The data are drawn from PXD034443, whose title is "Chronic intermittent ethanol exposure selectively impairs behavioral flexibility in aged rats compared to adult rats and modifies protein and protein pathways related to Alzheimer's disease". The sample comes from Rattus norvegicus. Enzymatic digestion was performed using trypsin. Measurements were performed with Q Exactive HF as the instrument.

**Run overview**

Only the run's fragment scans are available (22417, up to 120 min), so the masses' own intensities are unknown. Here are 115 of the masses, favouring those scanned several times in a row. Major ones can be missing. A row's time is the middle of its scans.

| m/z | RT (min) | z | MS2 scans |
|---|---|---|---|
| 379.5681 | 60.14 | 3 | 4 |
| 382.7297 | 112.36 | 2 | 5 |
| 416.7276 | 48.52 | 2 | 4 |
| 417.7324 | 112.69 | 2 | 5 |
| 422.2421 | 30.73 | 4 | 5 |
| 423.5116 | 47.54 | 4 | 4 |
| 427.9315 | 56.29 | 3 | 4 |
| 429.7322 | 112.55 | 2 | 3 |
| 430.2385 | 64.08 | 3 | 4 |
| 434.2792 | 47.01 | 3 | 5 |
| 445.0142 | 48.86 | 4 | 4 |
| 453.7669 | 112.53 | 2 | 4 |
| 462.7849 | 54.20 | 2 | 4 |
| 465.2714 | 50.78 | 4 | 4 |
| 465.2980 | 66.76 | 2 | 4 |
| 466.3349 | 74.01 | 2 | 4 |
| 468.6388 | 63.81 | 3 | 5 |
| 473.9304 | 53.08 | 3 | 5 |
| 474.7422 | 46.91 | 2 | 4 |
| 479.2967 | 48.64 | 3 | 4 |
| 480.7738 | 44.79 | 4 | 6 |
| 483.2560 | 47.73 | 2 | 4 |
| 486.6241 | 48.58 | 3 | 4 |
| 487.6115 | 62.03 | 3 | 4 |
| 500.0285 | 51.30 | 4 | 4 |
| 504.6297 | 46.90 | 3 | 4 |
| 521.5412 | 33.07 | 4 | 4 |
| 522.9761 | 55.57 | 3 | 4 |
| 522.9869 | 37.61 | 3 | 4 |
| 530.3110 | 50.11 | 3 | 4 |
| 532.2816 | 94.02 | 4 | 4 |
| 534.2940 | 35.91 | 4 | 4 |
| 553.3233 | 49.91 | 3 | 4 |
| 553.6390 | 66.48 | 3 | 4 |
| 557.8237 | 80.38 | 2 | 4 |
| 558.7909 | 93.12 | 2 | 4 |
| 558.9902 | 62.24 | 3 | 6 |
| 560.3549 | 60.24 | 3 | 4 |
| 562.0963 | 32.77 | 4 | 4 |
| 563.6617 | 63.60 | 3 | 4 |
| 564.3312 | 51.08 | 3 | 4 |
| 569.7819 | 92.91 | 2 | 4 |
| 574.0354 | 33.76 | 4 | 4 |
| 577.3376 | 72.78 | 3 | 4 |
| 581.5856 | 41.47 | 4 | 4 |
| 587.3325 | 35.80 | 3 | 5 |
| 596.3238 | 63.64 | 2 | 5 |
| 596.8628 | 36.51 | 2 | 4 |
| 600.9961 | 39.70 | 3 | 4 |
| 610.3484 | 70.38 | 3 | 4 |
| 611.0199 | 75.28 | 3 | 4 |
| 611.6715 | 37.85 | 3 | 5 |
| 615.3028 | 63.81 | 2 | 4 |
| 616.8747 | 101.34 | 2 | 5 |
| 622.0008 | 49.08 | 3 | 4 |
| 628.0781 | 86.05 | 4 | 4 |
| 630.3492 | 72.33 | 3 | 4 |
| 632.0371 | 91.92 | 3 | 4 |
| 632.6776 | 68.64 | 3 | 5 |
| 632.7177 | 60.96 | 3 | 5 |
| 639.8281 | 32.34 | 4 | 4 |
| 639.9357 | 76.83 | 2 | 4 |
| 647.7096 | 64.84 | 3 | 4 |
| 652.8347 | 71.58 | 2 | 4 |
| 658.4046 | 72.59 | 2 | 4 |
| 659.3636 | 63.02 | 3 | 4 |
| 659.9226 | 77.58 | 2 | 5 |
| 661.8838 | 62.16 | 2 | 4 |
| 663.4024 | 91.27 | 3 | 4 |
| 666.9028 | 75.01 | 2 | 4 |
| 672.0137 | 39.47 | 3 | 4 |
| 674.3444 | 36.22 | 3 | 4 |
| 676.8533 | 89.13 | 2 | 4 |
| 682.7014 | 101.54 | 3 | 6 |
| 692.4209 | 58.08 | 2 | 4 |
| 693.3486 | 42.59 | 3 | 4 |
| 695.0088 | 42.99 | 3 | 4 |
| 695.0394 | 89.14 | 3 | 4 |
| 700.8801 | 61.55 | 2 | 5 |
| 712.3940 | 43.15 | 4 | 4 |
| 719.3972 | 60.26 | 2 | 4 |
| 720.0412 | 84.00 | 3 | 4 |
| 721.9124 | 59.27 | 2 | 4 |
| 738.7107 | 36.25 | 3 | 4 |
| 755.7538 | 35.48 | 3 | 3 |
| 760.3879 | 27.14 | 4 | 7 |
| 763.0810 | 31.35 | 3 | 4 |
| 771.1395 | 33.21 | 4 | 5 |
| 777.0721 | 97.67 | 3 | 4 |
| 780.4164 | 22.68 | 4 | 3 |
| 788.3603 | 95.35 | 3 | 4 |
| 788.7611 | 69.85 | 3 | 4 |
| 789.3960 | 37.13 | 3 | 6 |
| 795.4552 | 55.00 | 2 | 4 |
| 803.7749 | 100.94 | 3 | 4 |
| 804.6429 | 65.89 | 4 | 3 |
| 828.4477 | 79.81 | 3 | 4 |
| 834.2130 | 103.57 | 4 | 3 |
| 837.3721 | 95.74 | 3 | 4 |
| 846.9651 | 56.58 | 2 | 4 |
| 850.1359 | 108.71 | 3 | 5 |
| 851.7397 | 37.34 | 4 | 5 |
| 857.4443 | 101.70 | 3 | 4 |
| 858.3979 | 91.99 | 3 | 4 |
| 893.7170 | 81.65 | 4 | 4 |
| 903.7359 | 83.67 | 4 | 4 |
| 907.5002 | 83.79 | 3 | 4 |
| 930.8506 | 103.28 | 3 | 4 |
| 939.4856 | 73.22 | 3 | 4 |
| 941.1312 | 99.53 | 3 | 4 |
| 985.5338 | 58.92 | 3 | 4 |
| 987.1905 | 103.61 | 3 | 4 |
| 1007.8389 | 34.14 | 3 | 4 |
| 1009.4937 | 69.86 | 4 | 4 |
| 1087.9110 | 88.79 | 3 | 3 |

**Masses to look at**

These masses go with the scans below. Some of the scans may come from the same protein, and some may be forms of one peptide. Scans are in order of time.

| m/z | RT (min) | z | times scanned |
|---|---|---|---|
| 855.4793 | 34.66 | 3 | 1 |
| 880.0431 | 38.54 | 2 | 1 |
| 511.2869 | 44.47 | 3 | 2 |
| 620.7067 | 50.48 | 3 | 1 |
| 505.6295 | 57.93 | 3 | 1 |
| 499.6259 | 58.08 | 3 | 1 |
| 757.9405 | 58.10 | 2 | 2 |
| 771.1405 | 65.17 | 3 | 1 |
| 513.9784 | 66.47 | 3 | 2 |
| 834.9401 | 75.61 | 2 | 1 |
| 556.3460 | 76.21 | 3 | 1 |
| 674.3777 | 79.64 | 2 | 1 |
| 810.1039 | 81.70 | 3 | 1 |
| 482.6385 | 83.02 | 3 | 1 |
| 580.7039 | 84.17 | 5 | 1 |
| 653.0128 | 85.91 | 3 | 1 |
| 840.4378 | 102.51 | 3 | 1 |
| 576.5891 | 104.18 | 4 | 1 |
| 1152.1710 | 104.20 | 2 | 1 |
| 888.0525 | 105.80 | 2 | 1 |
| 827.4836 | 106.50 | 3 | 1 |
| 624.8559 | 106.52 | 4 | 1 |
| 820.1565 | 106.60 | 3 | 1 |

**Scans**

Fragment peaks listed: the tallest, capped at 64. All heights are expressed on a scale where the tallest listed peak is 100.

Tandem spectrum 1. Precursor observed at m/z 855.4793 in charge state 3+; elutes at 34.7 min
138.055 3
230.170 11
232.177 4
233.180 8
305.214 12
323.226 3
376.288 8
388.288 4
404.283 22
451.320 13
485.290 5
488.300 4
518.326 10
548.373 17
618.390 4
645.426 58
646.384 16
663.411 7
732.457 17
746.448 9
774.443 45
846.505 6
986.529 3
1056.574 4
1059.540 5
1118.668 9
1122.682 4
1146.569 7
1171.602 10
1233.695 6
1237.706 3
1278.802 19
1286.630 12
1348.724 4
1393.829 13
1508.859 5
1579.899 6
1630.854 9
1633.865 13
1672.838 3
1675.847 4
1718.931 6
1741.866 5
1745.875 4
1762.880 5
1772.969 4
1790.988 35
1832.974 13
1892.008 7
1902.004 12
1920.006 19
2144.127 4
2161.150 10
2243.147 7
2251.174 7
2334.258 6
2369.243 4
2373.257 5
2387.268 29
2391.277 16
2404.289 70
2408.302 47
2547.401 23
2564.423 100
Identified fragments:
* 451.320 = y1 +K[+304.2071]
* 548.373 = y2 +P
* 645.426 = y3 +P
* 732.457 = y4 +S
* 846.505 = y5 +N
* 1278.802 = y6 +K[+304.2071]
* 1393.829 = y7 +D
* 1508.859 = y8 +N[+0.9840]
* 1579.899 = y9 +A
* 1790.988 = y11 +PN
* 2161.150 = y14 +NQQ
* 404.283 = b1 +[+304.2071]-V
* 518.326 = b2 +N
* 646.384 = b3 +Q
* 774.443 = b4 +Q
* 1056.574 = b7 +PNA
* 1171.602 = b8 +N[+0.9840]
* 1286.630 = b9 +D
* 1718.931 = b10 +K[+304.2071]
* 1832.974 = b11 +N
* 1920.006 = b12 +S
* 1772.969 = y11-H2O
* 2144.127 = y14-NH3
* 1902.004 = b12-H2O
* 376.288 = a1
* 618.390 = a3
* 746.448 = a4
* 1892.008 = a12
* 2564.423 = precursor
* 305.214 = tag ion
Call: [+304.2071]-VNQQPNAN[+0.9840]DK[+304.2071]NSPPK[+304.2071] - high, 99%
Source protein: Ubiquitin carboxyl-terminal hydrolase (Usp14, Q5U2N2)

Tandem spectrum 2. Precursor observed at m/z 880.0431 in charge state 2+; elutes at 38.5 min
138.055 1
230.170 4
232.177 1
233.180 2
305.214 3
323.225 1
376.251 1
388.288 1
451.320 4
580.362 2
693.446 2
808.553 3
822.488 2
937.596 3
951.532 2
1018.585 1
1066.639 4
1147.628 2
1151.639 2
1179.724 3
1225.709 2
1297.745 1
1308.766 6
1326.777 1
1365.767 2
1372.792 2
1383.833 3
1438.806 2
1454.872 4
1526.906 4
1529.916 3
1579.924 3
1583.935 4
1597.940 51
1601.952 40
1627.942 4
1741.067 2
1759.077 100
Identified fragments:
* 451.320 = y1 +K[+304.2071]
* 580.362 = y2 +E
* 693.446 = y3 +L
* 822.488 = y4 +E
* 951.532 = y5 +E
* 1383.833 = y6 +K[+304.2071]
* 376.251 = b1 +[+304.2071]-A
* 808.553 = b2 +K[+304.2071]
* 937.596 = b3 +E
* 1066.639 = b4 +E
* 1179.724 = b5 +L
* 1308.766 = b6 +E
* 1759.077 = precursor
* 305.214 = tag ion
Call: [+304.2071]-AK[+304.2071]EELEK[+304.2071] - fairly high, 90%
Source protein: MICOS complex subunit Mic60 (Immt, Q3KR86)

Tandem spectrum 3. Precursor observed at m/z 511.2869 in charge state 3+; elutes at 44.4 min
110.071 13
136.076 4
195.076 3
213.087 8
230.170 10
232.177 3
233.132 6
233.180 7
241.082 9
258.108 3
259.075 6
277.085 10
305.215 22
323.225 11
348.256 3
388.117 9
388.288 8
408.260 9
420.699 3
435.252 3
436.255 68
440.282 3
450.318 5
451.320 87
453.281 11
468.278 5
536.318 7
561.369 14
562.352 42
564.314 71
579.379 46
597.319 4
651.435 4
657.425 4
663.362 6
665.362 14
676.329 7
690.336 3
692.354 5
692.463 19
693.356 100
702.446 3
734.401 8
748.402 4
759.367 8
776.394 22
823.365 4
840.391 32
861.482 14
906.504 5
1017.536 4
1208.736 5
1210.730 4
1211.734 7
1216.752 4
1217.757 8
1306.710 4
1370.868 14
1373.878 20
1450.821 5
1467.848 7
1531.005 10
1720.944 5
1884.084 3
Identified fragments:
* 451.320 = y1 +K[+304.2071]
* 579.379 = y2 +Q
* 692.463 = y3 +L
* 436.255 = b1 +[+304.2071]-M
* 564.314 = b2 +Q
* 693.356 = b3 +E
* 840.391 = b4 +M[+15.9949]
* 561.369 = y2-H2O
* 562.352 = y2-NH3
* 676.329 = b3-NH3
* 776.394 = b4-CH4SO
* 823.365 = b4-NH3
* 1017.536 = b6-CH4SO
* 408.260 = a1
* 536.318 = a2
* 665.362 = a3
* 258.108 = int. QE
* 259.075 = int. EM[+15.9949]-H2O
* 277.085 = int. EM[+15.9949]
* 305.215 = tag ion
Call: [+304.2071]-MQEM[+15.9949]LQK[+304.2071] - high, 99%
Source protein: Septin-5 (Septin5, Q9JJM9)

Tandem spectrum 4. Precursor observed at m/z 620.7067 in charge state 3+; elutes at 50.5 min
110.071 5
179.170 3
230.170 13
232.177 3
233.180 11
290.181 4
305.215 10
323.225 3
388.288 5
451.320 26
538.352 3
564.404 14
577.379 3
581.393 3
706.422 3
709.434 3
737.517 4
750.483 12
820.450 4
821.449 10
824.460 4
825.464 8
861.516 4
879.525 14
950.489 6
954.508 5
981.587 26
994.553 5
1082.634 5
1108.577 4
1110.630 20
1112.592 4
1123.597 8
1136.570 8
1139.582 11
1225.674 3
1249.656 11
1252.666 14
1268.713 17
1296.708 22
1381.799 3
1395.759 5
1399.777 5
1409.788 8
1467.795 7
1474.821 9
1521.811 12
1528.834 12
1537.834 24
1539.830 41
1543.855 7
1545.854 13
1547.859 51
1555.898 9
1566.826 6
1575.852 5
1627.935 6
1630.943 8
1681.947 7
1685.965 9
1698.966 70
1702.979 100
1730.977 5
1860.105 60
Identified fragments:
* 451.320 = y1 +K[+304.2071]
* 564.404 = y2 +I
* 750.483 = y3 +W
* 879.525 = y4 +E
* 994.553 = y5 +D
* 1123.597 = y6 +E
* 737.517 = b1 +[+304.2071]-K[+304.2071]
* 981.587 = b3 +ED
* 1110.630 = b4 +E
* 1296.708 = b5 +W
* 1409.788 = b6 +I
* 861.516 = y4-H2O
* 1082.634 = a4
* 1268.713 = a5
* 1381.799 = a6
* 1860.105 = precursor
* 305.215 = tag ion
Call: [+304.2071]-K[+304.2071]EDEWIK[+304.2071] - high, 99%
Source protein: Ubiquitin carboxyl-terminal hydrolase (Usp14, Q5U2N2)

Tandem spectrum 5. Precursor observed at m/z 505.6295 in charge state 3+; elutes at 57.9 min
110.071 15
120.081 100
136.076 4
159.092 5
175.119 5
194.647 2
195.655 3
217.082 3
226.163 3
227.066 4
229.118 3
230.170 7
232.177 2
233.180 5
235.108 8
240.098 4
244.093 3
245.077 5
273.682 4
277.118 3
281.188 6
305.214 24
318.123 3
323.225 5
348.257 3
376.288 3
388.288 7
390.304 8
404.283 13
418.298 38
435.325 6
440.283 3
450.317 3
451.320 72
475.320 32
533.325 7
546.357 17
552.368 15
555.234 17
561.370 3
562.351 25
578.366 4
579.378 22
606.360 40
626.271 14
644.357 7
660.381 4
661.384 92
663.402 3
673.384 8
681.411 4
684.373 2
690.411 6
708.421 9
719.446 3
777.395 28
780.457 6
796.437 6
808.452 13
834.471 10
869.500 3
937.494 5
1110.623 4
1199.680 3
Identified fragments:
* 451.320 = y1 +K[+304.2071]
* 226.163 = y1++
* 552.368 = y2 +T
* 681.411 = y3 +E
* 796.437 = y4 +D
* 404.283 = b1 +[+304.2071]-V
* 475.320 = b2 +A
* 606.360 = b3 +M
* 719.446 = b4 +I
* 834.471 = b5 +D
* 663.402 = y3-H2O
* 376.288 = a1
* 578.366 = a3
* 305.214 = tag ion
Call: [+304.2071]-VAMIDETK[+304.2071] - high, 99%
Source protein: MICOS complex subunit Mic60 (Immt, Q3KR86)

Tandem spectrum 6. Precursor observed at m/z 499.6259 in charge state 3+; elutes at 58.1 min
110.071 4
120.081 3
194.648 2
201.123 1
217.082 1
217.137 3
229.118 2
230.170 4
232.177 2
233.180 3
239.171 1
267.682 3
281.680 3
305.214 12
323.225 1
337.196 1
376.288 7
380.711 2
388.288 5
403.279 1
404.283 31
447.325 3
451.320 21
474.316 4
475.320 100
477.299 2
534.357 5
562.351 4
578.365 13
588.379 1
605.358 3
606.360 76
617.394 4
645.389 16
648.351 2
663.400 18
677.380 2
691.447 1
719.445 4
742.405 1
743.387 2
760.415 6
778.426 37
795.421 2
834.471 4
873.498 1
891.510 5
Relative to scan 5, the neutral mass is about 18.01 Da lighter. The peaks in common include that scan's b1, b2, b3, b4, b5 and y1. Moved by the same mass: that scan's y2 to 534.357, y3 to 663.400, y4 to 778.426.
Identified fragments:
* 451.320 = y1 +K[+304.2071]
* 534.357 = y2 +T[-18.0106]
* 267.682 = y2++
* 663.400 = y3 +E
* 778.426 = y4 +D
* 891.510 = y5 +I
* 404.283 = b1 +[+304.2071]-V
* 475.320 = b2 +A
* 606.360 = b3 +M
* 719.445 = b4 +I
* 834.471 = b5 +D
* 645.389 = y3-H2O
* 760.415 = y4-H2O
* 380.711 = y4-H2O++
* 873.498 = y5-H2O
* 376.288 = a1
* 447.325 = a2
* 578.365 = a3
* 691.447 = a4
* 201.123 = int. ID-CO
* 229.118 = int. ID
* 305.214 = tag ion
Call: [+304.2071]-VAMIDET[-18.0106]K[+304.2071] - fairly high, 90%
Source protein: MICOS complex subunit Mic60 (Immt, Q3KR86)

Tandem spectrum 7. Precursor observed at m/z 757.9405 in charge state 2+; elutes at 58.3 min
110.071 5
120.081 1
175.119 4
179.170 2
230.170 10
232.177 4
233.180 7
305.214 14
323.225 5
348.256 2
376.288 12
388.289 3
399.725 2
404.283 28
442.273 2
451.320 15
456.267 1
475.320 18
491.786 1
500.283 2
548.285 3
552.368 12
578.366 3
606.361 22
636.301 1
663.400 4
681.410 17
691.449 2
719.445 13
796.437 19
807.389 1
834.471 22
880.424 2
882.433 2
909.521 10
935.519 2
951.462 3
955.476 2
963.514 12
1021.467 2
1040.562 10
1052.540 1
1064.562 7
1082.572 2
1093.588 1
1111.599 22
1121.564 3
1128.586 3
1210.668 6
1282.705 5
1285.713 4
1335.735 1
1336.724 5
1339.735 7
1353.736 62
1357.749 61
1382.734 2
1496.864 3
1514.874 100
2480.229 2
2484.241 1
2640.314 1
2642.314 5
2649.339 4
The same neutral mass as scan 5, in a different charge state and at about the same time. Recurring here: scan 5's b2, b3, b4, b5, y1, y2, y3 and y4.
Identified fragments:
* 451.320 = y1 +K[+304.2071]
* 552.368 = y2 +T
* 681.410 = y3 +E
* 796.437 = y4 +D
* 909.521 = y5 +I
* 1040.562 = y6 +M
* 1111.599 = y7 +A
* 404.283 = b1 +[+304.2071]-V
* 475.320 = b2 +A
* 606.361 = b3 +M
* 719.445 = b4 +I
* 834.471 = b5 +D
* 963.514 = b6 +E
* 1064.562 = b7 +T
* 663.400 = y3-H2O
* 1093.588 = y7-H2O
* 376.288 = a1
* 578.366 = a3
* 691.449 = a4
* 935.519 = a6
* 1514.874 = precursor
* 305.214 = tag ion
Call: [+304.2071]-VAMIDETK[+304.2071] - high, 99%
Source protein: MICOS complex subunit Mic60 (Immt, Q3KR86)

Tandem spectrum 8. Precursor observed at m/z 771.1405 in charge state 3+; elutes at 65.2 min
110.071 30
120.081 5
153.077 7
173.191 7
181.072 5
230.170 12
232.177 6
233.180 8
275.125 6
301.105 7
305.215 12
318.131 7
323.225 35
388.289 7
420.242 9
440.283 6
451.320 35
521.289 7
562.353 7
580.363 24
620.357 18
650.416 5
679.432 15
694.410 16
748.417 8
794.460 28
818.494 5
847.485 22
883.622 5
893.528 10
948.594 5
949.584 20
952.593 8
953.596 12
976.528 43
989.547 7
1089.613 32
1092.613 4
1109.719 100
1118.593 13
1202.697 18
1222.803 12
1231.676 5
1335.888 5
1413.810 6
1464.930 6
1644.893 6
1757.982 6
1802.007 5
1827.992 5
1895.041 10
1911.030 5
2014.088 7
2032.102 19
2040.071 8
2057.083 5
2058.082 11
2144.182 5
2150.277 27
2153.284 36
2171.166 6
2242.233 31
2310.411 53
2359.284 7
Identified fragments:
* 451.320 = y1 +K[+304.2071]
* 883.622 = y2 +K[+304.2071]
* 1109.719 = y4 +PE
* 1222.803 = y5 +I
* 1335.888 = y6 +L
* 1464.930 = y7 +E
* 420.242 = b1 +[+304.2071]-D
* 521.289 = b2 +T
* 620.357 = b3 +V
* 748.417 = b4 +Q
* 847.485 = b5 +V
* 976.528 = b6 +E
* 1089.613 = b7 +L
* 1202.697 = b8 +I
* 305.215 = tag ion
Call: [+304.2071]-DTVQVELIPEK[+304.2071]K[+304.2071] - high, 99%
Source protein: Sorting nexin-8 (Snx8, A6K1S7)

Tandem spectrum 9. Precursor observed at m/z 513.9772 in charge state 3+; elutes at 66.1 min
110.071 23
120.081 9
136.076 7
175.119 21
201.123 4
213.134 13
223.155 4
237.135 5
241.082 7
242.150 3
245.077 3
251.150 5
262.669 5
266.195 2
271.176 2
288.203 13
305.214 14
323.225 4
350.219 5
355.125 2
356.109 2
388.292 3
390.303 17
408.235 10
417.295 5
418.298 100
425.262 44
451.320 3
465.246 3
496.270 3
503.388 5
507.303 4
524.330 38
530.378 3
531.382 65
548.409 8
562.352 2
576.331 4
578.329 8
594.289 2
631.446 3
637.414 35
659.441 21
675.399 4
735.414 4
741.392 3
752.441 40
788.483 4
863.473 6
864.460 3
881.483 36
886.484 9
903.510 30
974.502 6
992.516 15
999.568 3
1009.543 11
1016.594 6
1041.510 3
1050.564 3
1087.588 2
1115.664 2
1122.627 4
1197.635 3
Identified fragments:
* 175.119 = y1 +R
* 288.203 = y2 +I
* 425.262 = y3 +H
* 213.134 = y3++
* 524.330 = y4 +V
* 262.669 = y4++
* 637.414 = y5 +L
* 752.441 = y6 +D
* 881.483 = y7 +E
* 1009.543 = y8 +Q
* 1122.627 = y9 +L
* 418.298 = b1 +[+304.2071]-L
* 531.382 = b2 +L
* 659.441 = b3 +Q
* 788.483 = b4 +E
* 903.510 = b5 +D
* 1016.594 = b6 +L
* 1115.664 = b7 +V
* 271.176 = y2-NH3
* 408.235 = y3-NH3
* 507.303 = y4-NH3
* 735.414 = y6-NH3
* 863.473 = y7-H2O
* 864.460 = y7-NH3
* 992.516 = y8-NH3
* 496.270 = y8-H2O++
* 886.484 = b5-NH3
* 999.568 = b6-NH3
* 390.303 = a1
* 503.388 = a2
* 631.446 = a3
* 223.155 = int. HI-CO
* 237.135 = int. VH
* 242.150 = int. LQ
* 245.077 = int. ED
* 251.150 = int. HI
* 350.219 = int. LVH
* 465.246 = int. DLVH
* 110.071 = H immonium
* 305.214 = tag ion
Call: [+304.2071]-LLQEDLVHIR - high, 99%
Source protein: Pleckstrin homology domain containing A7 (Plekha7, A0A8I6A1V7)

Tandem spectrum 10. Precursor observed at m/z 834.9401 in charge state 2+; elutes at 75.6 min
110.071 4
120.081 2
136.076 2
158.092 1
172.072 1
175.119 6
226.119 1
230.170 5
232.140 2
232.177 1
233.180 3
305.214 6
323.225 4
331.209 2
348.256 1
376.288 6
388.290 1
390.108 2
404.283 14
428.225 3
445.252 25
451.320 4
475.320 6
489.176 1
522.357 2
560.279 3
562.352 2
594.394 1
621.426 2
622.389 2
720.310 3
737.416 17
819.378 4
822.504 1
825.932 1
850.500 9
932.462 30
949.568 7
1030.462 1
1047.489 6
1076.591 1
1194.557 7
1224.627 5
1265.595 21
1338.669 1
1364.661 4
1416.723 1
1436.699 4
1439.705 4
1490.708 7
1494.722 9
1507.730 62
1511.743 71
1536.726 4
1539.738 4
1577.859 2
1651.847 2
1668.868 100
Identified fragments:
* 175.119 = y1 +R
* 232.140 = y2 +G
* 331.209 = y3 +V
* 445.252 = y4 +N
* 560.279 = y5 +D
* 720.310 = y6 +C[+57.0215]
* 819.378 = y7 +V
* 932.462 = y8 +I
* 1047.489 = y9 +D
* 1194.557 = y10 +F
* 1265.595 = y11 +A
* 404.283 = b1 +[+304.2071]-V
* 475.320 = b2 +A
* 622.389 = b3 +F
* 737.416 = b4 +D
* 850.500 = b5 +I
* 949.568 = b6 +V
* 1224.627 = b8 +C[+57.0215]D
* 1338.669 = b9 +N
* 158.092 = y1-NH3
* 428.225 = y4-NH3
* 1030.462 = y9-NH3
* 376.288 = a1
* 594.394 = a3
* 822.504 = a5
* 825.932 = precursor-H2O++
* 1668.868 = precursor
* 390.108 = int. C[+57.0215]DN
* 489.176 = int. VC[+57.0215]DN
* 120.081 = F immonium
* 305.214 = tag ion
Call: [+304.2071]-VAFDIVC[+57.0215]DNVGR - high, 99%
Source protein: FAS-associated death domain protein (Fadd, Q8R2E7)

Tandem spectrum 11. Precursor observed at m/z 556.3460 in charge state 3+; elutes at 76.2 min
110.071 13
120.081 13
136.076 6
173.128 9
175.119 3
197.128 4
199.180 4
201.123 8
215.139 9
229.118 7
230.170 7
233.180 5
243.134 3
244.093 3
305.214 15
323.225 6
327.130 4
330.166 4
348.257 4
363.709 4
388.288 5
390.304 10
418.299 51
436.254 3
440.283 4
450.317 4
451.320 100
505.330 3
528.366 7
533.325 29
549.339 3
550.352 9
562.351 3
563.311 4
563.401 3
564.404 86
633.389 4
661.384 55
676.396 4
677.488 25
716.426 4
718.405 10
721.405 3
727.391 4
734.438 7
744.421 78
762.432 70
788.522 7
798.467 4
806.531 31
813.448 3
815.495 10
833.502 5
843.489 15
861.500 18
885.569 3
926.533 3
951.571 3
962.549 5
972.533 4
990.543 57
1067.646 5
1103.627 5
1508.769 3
Identified fragments:
* 451.320 = y1 +K[+304.2071]
* 564.404 = y2 +L
* 677.488 = y3 +I
* 806.531 = y4 +E
* 418.299 = b1 +[+304.2071]-I
* 533.325 = b2 +N[+0.9840]
* 661.384 = b3 +Q
* 762.432 = b4 +T
* 861.500 = b5 +V
* 990.543 = b6 +E
* 1103.627 = b7 +I
* 788.522 = y4-H2O
* 744.421 = b4-H2O
* 843.489 = b5-H2O
* 972.533 = b6-H2O
* 390.304 = a1
* 505.330 = a2
* 633.389 = a3
* 734.438 = a4
* 833.502 = a5
* 962.549 = a6
* 173.128 = int. TV-CO
* 201.123 = int. TV
* 215.139 = int. EI-CO
* 229.118 = int. VE
* 243.134 = int. EI
* 244.093 = int. N[+0.9840]Q
* 330.166 = int. TVE
* 305.214 = tag ion
Call: [+304.2071]-IN[+0.9840]QTVEILK[+304.2071] - high, 99%
Source protein: Septin-5 (Septin5, Q9JJM9)

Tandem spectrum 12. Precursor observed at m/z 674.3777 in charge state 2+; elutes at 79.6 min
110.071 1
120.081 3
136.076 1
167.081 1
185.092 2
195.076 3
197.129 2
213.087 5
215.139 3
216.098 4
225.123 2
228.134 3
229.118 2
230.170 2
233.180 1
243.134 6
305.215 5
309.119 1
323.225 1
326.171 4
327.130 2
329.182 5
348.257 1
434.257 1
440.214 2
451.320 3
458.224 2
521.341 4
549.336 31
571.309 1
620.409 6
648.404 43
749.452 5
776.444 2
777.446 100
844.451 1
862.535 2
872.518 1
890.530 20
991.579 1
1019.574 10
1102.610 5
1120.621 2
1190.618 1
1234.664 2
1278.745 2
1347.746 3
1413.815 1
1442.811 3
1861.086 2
Identified fragments: nothing assigned
Call: unidentified

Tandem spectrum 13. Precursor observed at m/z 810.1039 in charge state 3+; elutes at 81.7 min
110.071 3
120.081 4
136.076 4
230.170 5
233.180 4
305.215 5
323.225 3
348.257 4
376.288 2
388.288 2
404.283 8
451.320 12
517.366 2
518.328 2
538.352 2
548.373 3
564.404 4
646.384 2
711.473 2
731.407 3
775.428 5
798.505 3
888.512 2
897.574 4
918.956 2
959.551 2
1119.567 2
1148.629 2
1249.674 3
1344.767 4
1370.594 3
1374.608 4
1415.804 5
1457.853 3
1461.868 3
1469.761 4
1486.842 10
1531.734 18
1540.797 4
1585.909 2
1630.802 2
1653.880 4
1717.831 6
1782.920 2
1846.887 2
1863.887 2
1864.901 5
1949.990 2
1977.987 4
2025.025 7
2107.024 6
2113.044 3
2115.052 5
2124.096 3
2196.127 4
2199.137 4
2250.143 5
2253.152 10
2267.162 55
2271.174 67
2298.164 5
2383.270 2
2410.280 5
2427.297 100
Identified fragments:
* 451.320 = y1 +K[+304.2071]
* 564.404 = y2 +I
* 711.473 = y3 +F
* 798.505 = y4 +S
* 897.574 = y5 +V
* 1148.629 = y8 +GGD[+21.9819]
* 1249.674 = y9 +T
* 1469.761 = y11 +GY
* 1540.797 = y12 +A
* 1653.880 = y13 +L
* 1782.920 = y14 +E
* 2025.025 = y16 +NQ
* 404.283 = b1 +[+304.2071]-V
* 518.328 = b2 +N
* 646.384 = b3 +Q
* 775.428 = b4 +E
* 888.512 = b5 +L
* 959.551 = b6 +A
* 1531.734 = b12
* 1630.802 = b13 +V
* 1717.831 = b14 +S
* 1864.901 = b15 +F
* 1977.987 = b16 +I
* 1846.887 = b15-H2O
* 376.288 = a1
* 1949.990 = a16
* 120.081 = F immonium
* 136.076 = Y immonium
* 305.215 = tag ion
Call: [+304.2071]-VNQELAGYTGGDVSFIK[+304.2071] plus a sodium ion in place of a proton (+21.982 Da), site not determined - fairly high, 90%
Source protein: Sorting and assembly machinery component 50 homolog (Samm50, Q6AXV4)

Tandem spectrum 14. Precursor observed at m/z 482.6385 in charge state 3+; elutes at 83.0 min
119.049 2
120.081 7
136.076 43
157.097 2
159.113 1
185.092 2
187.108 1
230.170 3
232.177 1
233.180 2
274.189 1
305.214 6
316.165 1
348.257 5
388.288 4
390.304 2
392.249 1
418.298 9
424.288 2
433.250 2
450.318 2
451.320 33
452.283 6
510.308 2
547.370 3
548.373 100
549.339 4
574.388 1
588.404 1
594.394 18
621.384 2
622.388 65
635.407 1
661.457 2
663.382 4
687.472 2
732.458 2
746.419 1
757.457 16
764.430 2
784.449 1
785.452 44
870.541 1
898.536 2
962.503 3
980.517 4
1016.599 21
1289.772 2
Identified fragments:
* 451.320 = y1 +K[+304.2071]
* 548.373 = y2 +P
* 661.457 = y3 +L
* 452.283 = b1 +[+304.2071]-F
* 622.388 = b3 +GL
* 785.452 = b4 +Y
* 898.536 = b5 +L
* 424.288 = a1
* 594.394 = a3
* 757.457 = a4
* 870.541 = a5
* 120.081 = F immonium
* 136.076 = Y immonium
* 305.214 = tag ion
Call: [+304.2071]-FGLYLPK[+304.2071] - high, 98%
Source protein: Electrogenic aspartate/glutamate antiporter SLC25A12, mitochondrial (Slc25a12, F1LX07)

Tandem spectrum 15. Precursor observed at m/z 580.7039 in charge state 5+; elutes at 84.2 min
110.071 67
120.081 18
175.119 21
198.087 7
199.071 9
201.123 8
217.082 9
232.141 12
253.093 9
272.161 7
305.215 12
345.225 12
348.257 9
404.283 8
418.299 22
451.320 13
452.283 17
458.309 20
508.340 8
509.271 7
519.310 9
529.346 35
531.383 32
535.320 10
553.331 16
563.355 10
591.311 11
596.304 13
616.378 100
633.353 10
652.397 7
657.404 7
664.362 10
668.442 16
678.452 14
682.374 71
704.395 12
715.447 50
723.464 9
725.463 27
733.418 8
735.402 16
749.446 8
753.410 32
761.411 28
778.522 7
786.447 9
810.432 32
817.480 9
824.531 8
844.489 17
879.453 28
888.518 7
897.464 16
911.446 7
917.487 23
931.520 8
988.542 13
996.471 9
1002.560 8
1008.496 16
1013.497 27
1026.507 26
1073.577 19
Identified fragments:
* 175.119 = y1 +R
* 591.311 = y5
* 704.395 = y6 +I
* 817.480 = y7 +L
* 888.518 = y8 +A
* 1002.560 = y9 +N
* 509.271 = b2 +[+304.2071]-GM[+15.9949]
* 596.304 = b3 +S
* 911.446 = b6 +ISD
* 110.071 = H immonium
* 305.215 = tag ion
Call: [+304.2071]-GM[+15.9949]SISDLAGTLSTDDLNALIAHAHR - fairly high, 90%
Source protein: MICOS complex subunit Mic60 (Immt, Q3KR86)

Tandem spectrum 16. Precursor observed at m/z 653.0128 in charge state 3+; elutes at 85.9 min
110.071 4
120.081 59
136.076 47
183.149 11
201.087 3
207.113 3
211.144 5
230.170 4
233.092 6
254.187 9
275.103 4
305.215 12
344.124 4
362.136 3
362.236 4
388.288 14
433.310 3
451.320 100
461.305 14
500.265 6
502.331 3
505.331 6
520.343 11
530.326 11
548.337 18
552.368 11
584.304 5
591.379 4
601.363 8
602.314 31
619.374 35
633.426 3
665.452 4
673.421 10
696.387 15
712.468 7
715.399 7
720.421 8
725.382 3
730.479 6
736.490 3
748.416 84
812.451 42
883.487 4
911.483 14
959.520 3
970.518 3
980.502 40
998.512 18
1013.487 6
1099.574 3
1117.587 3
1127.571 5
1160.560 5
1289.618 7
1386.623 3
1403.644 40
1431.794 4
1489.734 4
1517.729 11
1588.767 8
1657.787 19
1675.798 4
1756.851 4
Identified fragments:
* 451.320 = y1 +K[+304.2071]
* 602.314 = y2 +C[+47.9847]
* 715.399 = y3 +L
* 812.451 = y4 +P
* 959.520 = y5 +F
* 362.236 = b1 +[+304.2071]-G
* 461.305 = b2 +V
* 548.337 = b3 +S
* 619.374 = b4 +A
* 748.416 = b5 +E
* 911.483 = b6 +Y
* 998.512 = b7 +S
* 584.304 = y2-H2O
* 530.326 = b3-H2O
* 601.363 = b4-H2O
* 980.502 = b7-H2O
* 1127.571 = b8-H2O
* 433.310 = a2
* 520.343 = a3
* 591.379 = a4
* 720.421 = a5
* 883.487 = a6
* 970.518 = a7
* 183.149 = int. PL-CO
* 201.087 = int. AE
* 211.144 = int. PL
* 362.136 = int. PLC[+47.9847]
* 120.081 = F immonium
* 136.076 = Y immonium
* 305.215 = tag ion
Call: [+304.2071]-GVSAEYSFPLC[+47.9847]K[+304.2071] - fairly high, 90%
Source protein: Sorting and assembly machinery component 50 homolog (Samm50, Q6AXV4)

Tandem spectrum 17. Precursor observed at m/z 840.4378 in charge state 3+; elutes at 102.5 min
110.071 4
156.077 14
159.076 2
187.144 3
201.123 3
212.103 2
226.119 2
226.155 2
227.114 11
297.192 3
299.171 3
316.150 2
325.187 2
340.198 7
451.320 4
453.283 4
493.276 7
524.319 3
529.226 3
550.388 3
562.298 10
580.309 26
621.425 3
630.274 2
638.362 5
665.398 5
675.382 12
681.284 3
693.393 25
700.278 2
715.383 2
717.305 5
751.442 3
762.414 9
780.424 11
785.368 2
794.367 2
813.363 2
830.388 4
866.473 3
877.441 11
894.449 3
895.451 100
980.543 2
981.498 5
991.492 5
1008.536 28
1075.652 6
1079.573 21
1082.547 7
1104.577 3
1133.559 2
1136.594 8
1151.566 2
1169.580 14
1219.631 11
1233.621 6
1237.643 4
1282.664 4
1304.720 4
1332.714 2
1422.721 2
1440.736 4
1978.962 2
Identified fragments:
* 156.077 = y1 +H
* 227.114 = y2 +A
* 340.198 = y3 +I
* 453.283 = y4 +L
* 524.319 = y5 +A
* 638.362 = y6 +N
* 751.442 = y7 +L
* 866.473 = y8 +D
* 981.498 = y9 +D
* 1082.547 = y10 +T
* 1169.580 = y11 +S
* 1282.664 = y12 +L
* 1440.736 = y14 +GT
* 493.276 = b2 +[+304.2071]-GM
* 580.309 = b3 +S
* 693.393 = b4 +I
* 780.424 = b5 +S
* 895.451 = b6 +D
* 1008.536 = b7 +L
* 1079.573 = b8 +A
* 1136.594 = b9 +G
* 1237.643 = b10 +T
* 1151.566 = y11-H2O
* 1422.721 = y14-H2O
* 562.298 = b3-H2O
* 675.382 = b4-H2O
* 762.414 = b5-H2O
* 877.441 = b6-H2O
* 1219.631 = b10-H2O
* 1332.714 = b11-H2O
* 1978.962 = b17-NH3
* 665.398 = a4
* 980.543 = a7
* 159.076 = int. GT
* 201.123 = int. SI
* 299.171 = int. LNA
* 316.150 = int. ISD
* 110.071 = H immonium
Call: [+304.2071]-GMSISDLAGTLSTDDLNALIAH - high, 99%
Source protein: MICOS complex subunit Mic60 (Immt, Q3KR86)

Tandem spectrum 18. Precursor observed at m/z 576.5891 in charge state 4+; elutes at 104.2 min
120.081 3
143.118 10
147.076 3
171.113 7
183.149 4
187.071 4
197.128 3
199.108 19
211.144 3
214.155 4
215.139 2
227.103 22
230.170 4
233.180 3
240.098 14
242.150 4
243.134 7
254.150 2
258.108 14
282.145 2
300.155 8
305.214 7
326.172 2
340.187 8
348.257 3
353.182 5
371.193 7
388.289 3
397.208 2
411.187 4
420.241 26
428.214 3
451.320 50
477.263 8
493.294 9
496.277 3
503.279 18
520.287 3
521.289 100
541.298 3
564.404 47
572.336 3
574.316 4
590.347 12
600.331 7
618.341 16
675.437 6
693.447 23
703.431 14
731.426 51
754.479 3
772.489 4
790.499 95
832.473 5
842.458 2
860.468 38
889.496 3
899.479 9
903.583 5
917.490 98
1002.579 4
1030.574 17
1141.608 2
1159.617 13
Identified fragments:
* 451.320 = y1 +K[+304.2071]
* 564.404 = y2 +L
* 693.447 = y3 +E
* 790.499 = y4 +P
* 903.583 = y5 +L
* 420.241 = b1 +[+304.2071]-D
* 521.289 = b2 +T
* 618.341 = b3 +P
* 731.426 = b4 +L
* 860.468 = b5 +E
* 917.490 = b6 +G
* 1030.574 = b7 +L
* 1159.617 = b8 +E
* 675.437 = y3-H2O
* 772.489 = y4-H2O
* 503.279 = b2-H2O
* 600.331 = b3-H2O
* 842.458 = b5-H2O
* 899.479 = b6-H2O
* 1141.608 = b8-H2O
* 493.294 = a2
* 590.347 = a3
* 703.431 = a4
* 832.473 = a5
* 889.496 = a6
* 1002.579 = a7
* 572.336 = precursor-NH3++++
* 143.118 = int. GL-CO
* 171.113 = int. GL
* 183.149 = int. PL-CO
* 187.071 = int. EG
* 199.108 = int. TP
* 211.144 = int. PL
* 214.155 = int. QL-CO
* 215.139 = int. LE-CO
* 227.103 = int. PE
* 240.098 = int. EQ-H2O
* 242.150 = int. QL
* 243.134 = int. LE
* 258.108 = int. EQ
* 282.145 = int. LEG-H2O
* 300.155 = int. LEG
* 340.187 = int. PLE
* 353.182 = int. LEQ-H2O
* 371.193 = int. LEQ
* 397.208 = int. PLEG
* 428.214 = int. GLEQ
* 305.214 = tag ion
Call: [+304.2071]-DTPLEGLEQLLPELK[+304.2071] - high, 99%
Source protein: Transmembrane protein 143 (Tmem143, D3ZSD8)

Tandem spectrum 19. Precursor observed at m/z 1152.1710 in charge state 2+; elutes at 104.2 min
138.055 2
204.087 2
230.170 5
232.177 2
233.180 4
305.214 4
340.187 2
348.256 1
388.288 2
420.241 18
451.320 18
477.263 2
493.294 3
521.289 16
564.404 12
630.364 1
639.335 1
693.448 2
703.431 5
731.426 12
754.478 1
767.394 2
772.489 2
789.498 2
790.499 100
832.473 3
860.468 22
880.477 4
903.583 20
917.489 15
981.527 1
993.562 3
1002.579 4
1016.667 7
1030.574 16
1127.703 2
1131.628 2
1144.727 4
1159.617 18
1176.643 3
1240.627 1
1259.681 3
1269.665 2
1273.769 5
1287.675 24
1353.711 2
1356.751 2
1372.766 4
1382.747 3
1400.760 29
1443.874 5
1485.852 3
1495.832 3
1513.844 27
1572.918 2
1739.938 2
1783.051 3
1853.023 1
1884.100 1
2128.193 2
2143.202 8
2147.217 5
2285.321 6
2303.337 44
The same neutral mass as scan 18, at another charge and at about the same time. The peaks in common include that scan's b6, b7, b8, y1, y2, y3, y4 and y5.
Identified fragments:
* 451.320 = y1 +K[+304.2071]
* 564.404 = y2 +L
* 693.448 = y3 +E
* 790.499 = y4 +P
* 903.583 = y5 +L
* 1016.667 = y6 +L
* 1144.727 = y7 +Q
* 1273.769 = y8 +E
* 1443.874 = y10 +GL
* 1572.918 = y11 +E
* 1783.051 = y13 +PL
* 1884.100 = y14 +T
* 420.241 = b1 +[+304.2071]-D
* 521.289 = b2 +T
* 731.426 = b4 +PL
* 860.468 = b5 +E
* 917.489 = b6 +G
* 1030.574 = b7 +L
* 1159.617 = b8 +E
* 1287.675 = b9 +Q
* 1400.760 = b10 +L
* 1513.844 = b11 +L
* 1739.938 = b13 +PE
* 1853.023 = b14 +L
* 772.489 = y4-H2O
* 1127.703 = y7-NH3
* 1269.665 = b9-H2O
* 1382.747 = b10-H2O
* 1495.832 = b11-H2O
* 493.294 = a2
* 703.431 = a4
* 832.473 = a5
* 1002.579 = a7
* 1131.628 = a8
* 1259.681 = a9
* 1372.766 = a10
* 1485.852 = a11
* 2303.337 = precursor
* 340.187 = int. PLE
* 639.335 = int. PLEGLE
* 305.214 = tag ion
Call: [+304.2071]-DTPLEGLEQLLPELK[+304.2071] - high, 99%
Source protein: Transmembrane protein 143 (Tmem143, D3ZSD8)

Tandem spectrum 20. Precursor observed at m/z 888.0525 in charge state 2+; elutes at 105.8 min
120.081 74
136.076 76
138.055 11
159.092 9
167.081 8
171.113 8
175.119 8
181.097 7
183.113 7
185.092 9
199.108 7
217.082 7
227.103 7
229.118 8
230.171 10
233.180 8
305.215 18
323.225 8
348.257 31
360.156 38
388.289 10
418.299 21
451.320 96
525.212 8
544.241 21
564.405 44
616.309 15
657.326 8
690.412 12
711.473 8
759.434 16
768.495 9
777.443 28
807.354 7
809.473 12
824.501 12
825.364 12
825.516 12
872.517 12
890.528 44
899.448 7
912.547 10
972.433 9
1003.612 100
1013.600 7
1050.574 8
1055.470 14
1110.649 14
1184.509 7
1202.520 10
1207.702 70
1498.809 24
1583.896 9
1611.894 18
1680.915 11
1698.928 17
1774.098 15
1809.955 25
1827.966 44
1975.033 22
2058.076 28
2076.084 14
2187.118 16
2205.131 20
Identified fragments:
* 451.320 = y1 +K[+304.2071]
* 418.299 = b1 +[+304.2071]-I
* 809.473 = b4 +LYD
* 120.081 = F immonium
* 136.076 = Y immonium
* 305.215 = tag ion
Call: [+304.2071]-ILYDILAFAK[+304.2071] - low, 50%; or anything else - low, 50%
Source protein: DnaJ homolog subfamily C member 10 (Dnajc10, Q498R3), if the peptide is right

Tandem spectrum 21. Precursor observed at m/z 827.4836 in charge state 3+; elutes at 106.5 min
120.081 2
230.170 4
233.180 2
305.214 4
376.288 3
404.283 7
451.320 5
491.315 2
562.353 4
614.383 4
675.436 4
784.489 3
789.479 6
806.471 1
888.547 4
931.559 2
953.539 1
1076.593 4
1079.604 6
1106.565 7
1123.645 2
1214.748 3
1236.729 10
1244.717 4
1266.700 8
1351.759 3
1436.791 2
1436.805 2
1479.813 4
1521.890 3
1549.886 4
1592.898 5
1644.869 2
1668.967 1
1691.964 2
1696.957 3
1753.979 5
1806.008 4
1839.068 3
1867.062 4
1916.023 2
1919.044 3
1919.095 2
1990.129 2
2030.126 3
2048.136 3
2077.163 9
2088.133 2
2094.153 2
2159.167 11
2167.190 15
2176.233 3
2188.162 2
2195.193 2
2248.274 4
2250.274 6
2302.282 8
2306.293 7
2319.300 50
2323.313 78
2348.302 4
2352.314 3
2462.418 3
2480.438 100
Identified fragments:
* 451.320 = y1 +K[+304.2071]
* 614.383 = y2 +Y
* 784.489 = y4 +GL
* 931.559 = y5 +F
* 1214.748 = y8 +LGL
* 1351.759 = y9 +D[+21.9819]
* 1479.813 = y10 +Q
* 1592.898 = y11 +L
* 1691.964 = y12 +V
* 1806.008 = y13 +N
* 1919.095 = y14 +L
* 1990.129 = y15 +A
* 2077.163 = y16 +S
* 404.283 = b1 +[+304.2071]-V
* 491.315 = b2 +S
* 562.353 = b3 +A
* 675.436 = b4 +L
* 789.479 = b5 +N
* 888.547 = b6 +V
* 1266.700 = b9 +LQD[+21.9819]
* 1436.805 = b11 +LG
* 1549.886 = b12 +L
* 1696.957 = b13 +F
* 1753.979 = b14 +G
* 1867.062 = b15 +L
* 2030.126 = b16 +Y
* 376.288 = a1
* 1521.890 = a12
* 1668.967 = a13
* 1839.068 = a15
* 2480.438 = precursor
* 120.081 = F immonium
* 305.214 = tag ion
Call: [+304.2071]-VSALNVLQDLGLFGLYK[+304.2071] + a sodium ion in place of a proton (+21.982 Da) (site open) - fairly high, 90%
Source protein: Electrogenic aspartate/glutamate antiporter SLC25A12, mitochondrial (Slc25a12, F1LX07)

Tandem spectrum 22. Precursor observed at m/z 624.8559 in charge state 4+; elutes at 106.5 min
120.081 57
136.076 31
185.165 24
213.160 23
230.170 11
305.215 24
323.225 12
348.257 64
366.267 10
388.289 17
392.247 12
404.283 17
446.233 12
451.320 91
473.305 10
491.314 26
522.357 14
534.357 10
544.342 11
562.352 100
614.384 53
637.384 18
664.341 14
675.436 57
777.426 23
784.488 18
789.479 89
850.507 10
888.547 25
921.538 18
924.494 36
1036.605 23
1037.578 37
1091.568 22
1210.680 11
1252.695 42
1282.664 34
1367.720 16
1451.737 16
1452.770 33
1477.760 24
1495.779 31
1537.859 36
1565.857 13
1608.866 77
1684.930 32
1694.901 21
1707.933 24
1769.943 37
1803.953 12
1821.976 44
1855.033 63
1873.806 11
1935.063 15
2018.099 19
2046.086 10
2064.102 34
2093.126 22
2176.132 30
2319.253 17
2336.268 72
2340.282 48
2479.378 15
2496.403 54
Compared with scan 21, this peptide measures about 15.97 Da heavier. The peaks in common include that scan's b2, b3, b4, b5, b6, y1, y2 and y4. Moved by the same mass: that scan's b9 to 1282.664, b11 to 1452.770, b12 to 1565.857, b14 to 1769.943, b16 to 2046.086.
Identified fragments:
* 451.320 = y1 +K[+304.2071]
* 614.384 = y2 +Y
* 784.488 = y4 +GL
* 1367.720 = y9
* 1495.779 = y10 +Q
* 1608.866 = y11 +L
* 1707.933 = y12 +V
* 1821.976 = y13 +N
* 1935.063 = y14 +L
* 2093.126 = y16 +SA
* 404.283 = b1 +[+304.2071]-V
* 491.314 = b2 +S
* 562.352 = b3 +A
* 675.436 = b4 +L
* 789.479 = b5 +N
* 888.547 = b6 +V
* 1282.664 = b9 +LQD[+37.9469]
* 1452.770 = b11 +LG
* 1565.857 = b12 +L
* 1769.943 = b14 +FG
* 2046.086 = b16 +LY
* 1477.760 = y10-H2O
* 1803.953 = y13-H2O
* 473.305 = b2-H2O
* 544.342 = b3-H2O
* 1694.901 = b13-H2O
* 534.357 = a3
* 1537.859 = a12
* 2018.099 = a16
* 2496.403 = precursor
* 185.165 = int. VL-CO
* 213.160 = int. VL
* 120.081 = F immonium
* 136.076 = Y immonium
* 305.215 = tag ion
Call: [+304.2071]-VSALNVLQDLGLFGLYK[+304.2071] plus a calcium ion in place of two protons (+37.947 Da), site not determined - fairly high, 90%
Source protein: Electrogenic aspartate/glutamate antiporter SLC25A12, mitochondrial (Slc25a12, F1LX07)

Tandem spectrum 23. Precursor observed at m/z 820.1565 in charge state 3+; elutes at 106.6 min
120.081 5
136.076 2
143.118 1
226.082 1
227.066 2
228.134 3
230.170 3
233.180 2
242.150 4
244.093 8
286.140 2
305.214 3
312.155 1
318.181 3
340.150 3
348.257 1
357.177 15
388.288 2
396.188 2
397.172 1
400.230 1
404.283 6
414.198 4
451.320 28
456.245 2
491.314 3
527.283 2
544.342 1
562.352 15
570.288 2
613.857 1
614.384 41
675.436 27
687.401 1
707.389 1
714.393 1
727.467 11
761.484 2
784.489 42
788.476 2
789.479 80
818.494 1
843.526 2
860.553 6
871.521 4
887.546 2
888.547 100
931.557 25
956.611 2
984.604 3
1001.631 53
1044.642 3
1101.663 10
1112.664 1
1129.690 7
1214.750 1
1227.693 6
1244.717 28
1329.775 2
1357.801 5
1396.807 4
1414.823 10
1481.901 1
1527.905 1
Compared with scan 21, the neutral mass is about 21.98 Da lighter. Recurring here: scan 21's b4, b5, b6, y1, y2, y4, y5 and y8. Shifted by that mass: scan 21's b9 to 1244.717, b11 to 1414.823, b12 to 1527.905, y9 to 1329.775.
Identified fragments:
* 451.320 = y1 +K[+304.2071]
* 614.384 = y2 +Y
* 727.467 = y3 +L
* 784.489 = y4 +G
* 931.557 = y5 +F
* 1044.642 = y6 +L
* 1101.663 = y7 +G
* 1214.750 = y8 +L
* 1329.775 = y9 +D
* 404.283 = b1 +[+304.2071]-V
* 491.314 = b2 +S
* 562.352 = b3 +A
* 675.436 = b4 +L
* 789.479 = b5 +N
* 888.547 = b6 +V
* 1001.631 = b7 +L
* 1129.690 = b8 +Q
* 1244.717 = b9 +D
* 1357.801 = b10 +L
* 1414.823 = b11 +G
* 1527.905 = b12 +L
* 544.342 = b3-H2O
* 871.521 = b6-NH3
* 984.604 = b7-NH3
* 1112.664 = b8-NH3
* 1227.693 = b9-NH3
* 1396.807 = b11-H2O
* 761.484 = a5
* 860.553 = a6
* 228.134 = int. LN
* 242.150 = int. LQ
* 244.093 = int. QD
* 286.140 = int. DLG
* 318.181 = int. GLF
* 357.177 = int. LQD
* 414.198 = int. QDLG
* 456.245 = int. VLQD
* 120.081 = F immonium
* 136.076 = Y immonium
* 305.214 = tag ion
Call: [+304.2071]-VSALNVLQDLGLFGLYK[+304.2071] - high, 99%
Source protein: Electrogenic aspartate/glutamate antiporter SLC25A12, mitochondrial (Slc25a12, F1LX07)

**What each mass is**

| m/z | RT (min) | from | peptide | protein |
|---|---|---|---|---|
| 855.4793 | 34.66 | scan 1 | [+304.2071]-VNQQPNAN[+0.9840]DK[+304.2071]NSPPK[+304.2071] | Usp14 |
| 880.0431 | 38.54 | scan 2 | [+304.2071]-AK[+304.2071]EELEK[+304.2071] | Immt |
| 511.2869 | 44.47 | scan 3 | [+304.2071]-MQEM[+15.9949]LQK[+304.2071] | Septin5 |
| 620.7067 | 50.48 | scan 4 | [+304.2071]-K[+304.2071]EDEWIK[+304.2071] | Usp14 |
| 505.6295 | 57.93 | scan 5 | [+304.2071]-VAMIDETK[+304.2071] | Immt |
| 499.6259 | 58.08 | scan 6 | [+304.2071]-VAMIDET[-18.0106]K[+304.2071] | Immt |
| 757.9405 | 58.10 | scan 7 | [+304.2071]-VAMIDETK[+304.2071] | Immt |
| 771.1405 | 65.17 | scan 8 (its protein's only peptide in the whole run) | [+304.2071]-DTVQVELIPEK[+304.2071]K[+304.2071] | Snx8 (rests on one peptide) |
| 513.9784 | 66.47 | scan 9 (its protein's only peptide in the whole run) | [+304.2071]-LLQEDLVHIR | Plekha7 (rests on one peptide) |
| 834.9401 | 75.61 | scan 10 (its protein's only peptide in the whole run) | [+304.2071]-VAFDIVC[+57.0215]DNVGR | Fadd (rests on one peptide) |
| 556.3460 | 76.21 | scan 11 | [+304.2071]-IN[+0.9840]QTVEILK[+304.2071] | Septin5 |
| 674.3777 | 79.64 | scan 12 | unknown | - |
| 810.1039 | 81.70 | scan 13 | [+304.2071]-VNQELAGYTGGDVSFIK[+304.2071] and a sodium ion in place of a proton (+21.982 Da), position not fixed by the fragments | Samm50 |
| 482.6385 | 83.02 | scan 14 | [+304.2071]-FGLYLPK[+304.2071] | Slc25a12 |
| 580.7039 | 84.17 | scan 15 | [+304.2071]-GM[+15.9949]SISDLAGTLSTDDLNALIAHAHR | Immt |
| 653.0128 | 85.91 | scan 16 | [+304.2071]-GVSAEYSFPLC[+47.9847]K[+304.2071] | Samm50 |
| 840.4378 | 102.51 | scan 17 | [+304.2071]-GMSISDLAGTLSTDDLNALIAH | Immt |
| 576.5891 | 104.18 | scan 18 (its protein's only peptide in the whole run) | [+304.2071]-DTPLEGLEQLLPELK[+304.2071] | Tmem143 (rests on one peptide) |
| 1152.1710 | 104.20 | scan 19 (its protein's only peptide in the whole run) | [+304.2071]-DTPLEGLEQLLPELK[+304.2071] | Tmem143 (rests on one peptide) |
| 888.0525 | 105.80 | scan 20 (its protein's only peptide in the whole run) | [+304.2071]-ILYDILAFAK[+304.2071] (uncertain) | Dnajc10, if the peptide is right (rests on one peptide) |
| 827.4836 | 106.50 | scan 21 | [+304.2071]-VSALNVLQDLGLFGLYK[+304.2071] with a sodium ion in place of a proton (+21.982 Da) (unlocalised) | Slc25a12 |
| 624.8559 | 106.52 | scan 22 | [+304.2071]-VSALNVLQDLGLFGLYK[+304.2071] + a calcium ion in place of two protons (+37.947 Da) (site open) | Slc25a12 |
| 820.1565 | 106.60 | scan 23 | [+304.2071]-VSALNVLQDLGLFGLYK[+304.2071] | Slc25a12 |

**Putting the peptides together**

- Scans 1 and 4: 2 peptides of Ubiquitin carboxyl-terminal hydrolase (Usp14, Q5U2N2). These scans cover residues 382-396 and 442-448 of its 493 residues.
- Scans 2, 5, 6, 7, 15 and 17: 4 peptides of MICOS complex subunit Mic60 (Immt, Q3KR86). These scans cover residues 250-256, 338-362 and 597-604 of its 609 residues.
- Scans 3 and 11: 2 peptides of Septin-5 (Septin5, Q9JJM9). These scans cover residues 82-90 and 355-361 of its 369 residues.
- Scans 13 and 16: 2 peptides of Sorting and assembly machinery component 50 homolog (Samm50, Q6AXV4). These scans cover residues 210-221 and 281-297 of its 469 residues.
- Scans 14, 21, 22 and 23: 2 peptides of Electrogenic aspartate/glutamate antiporter SLC25A12, mitochondrial (Slc25a12, F1LX07). These scans cover residues 465-481 and 652-658 of its 676 residues.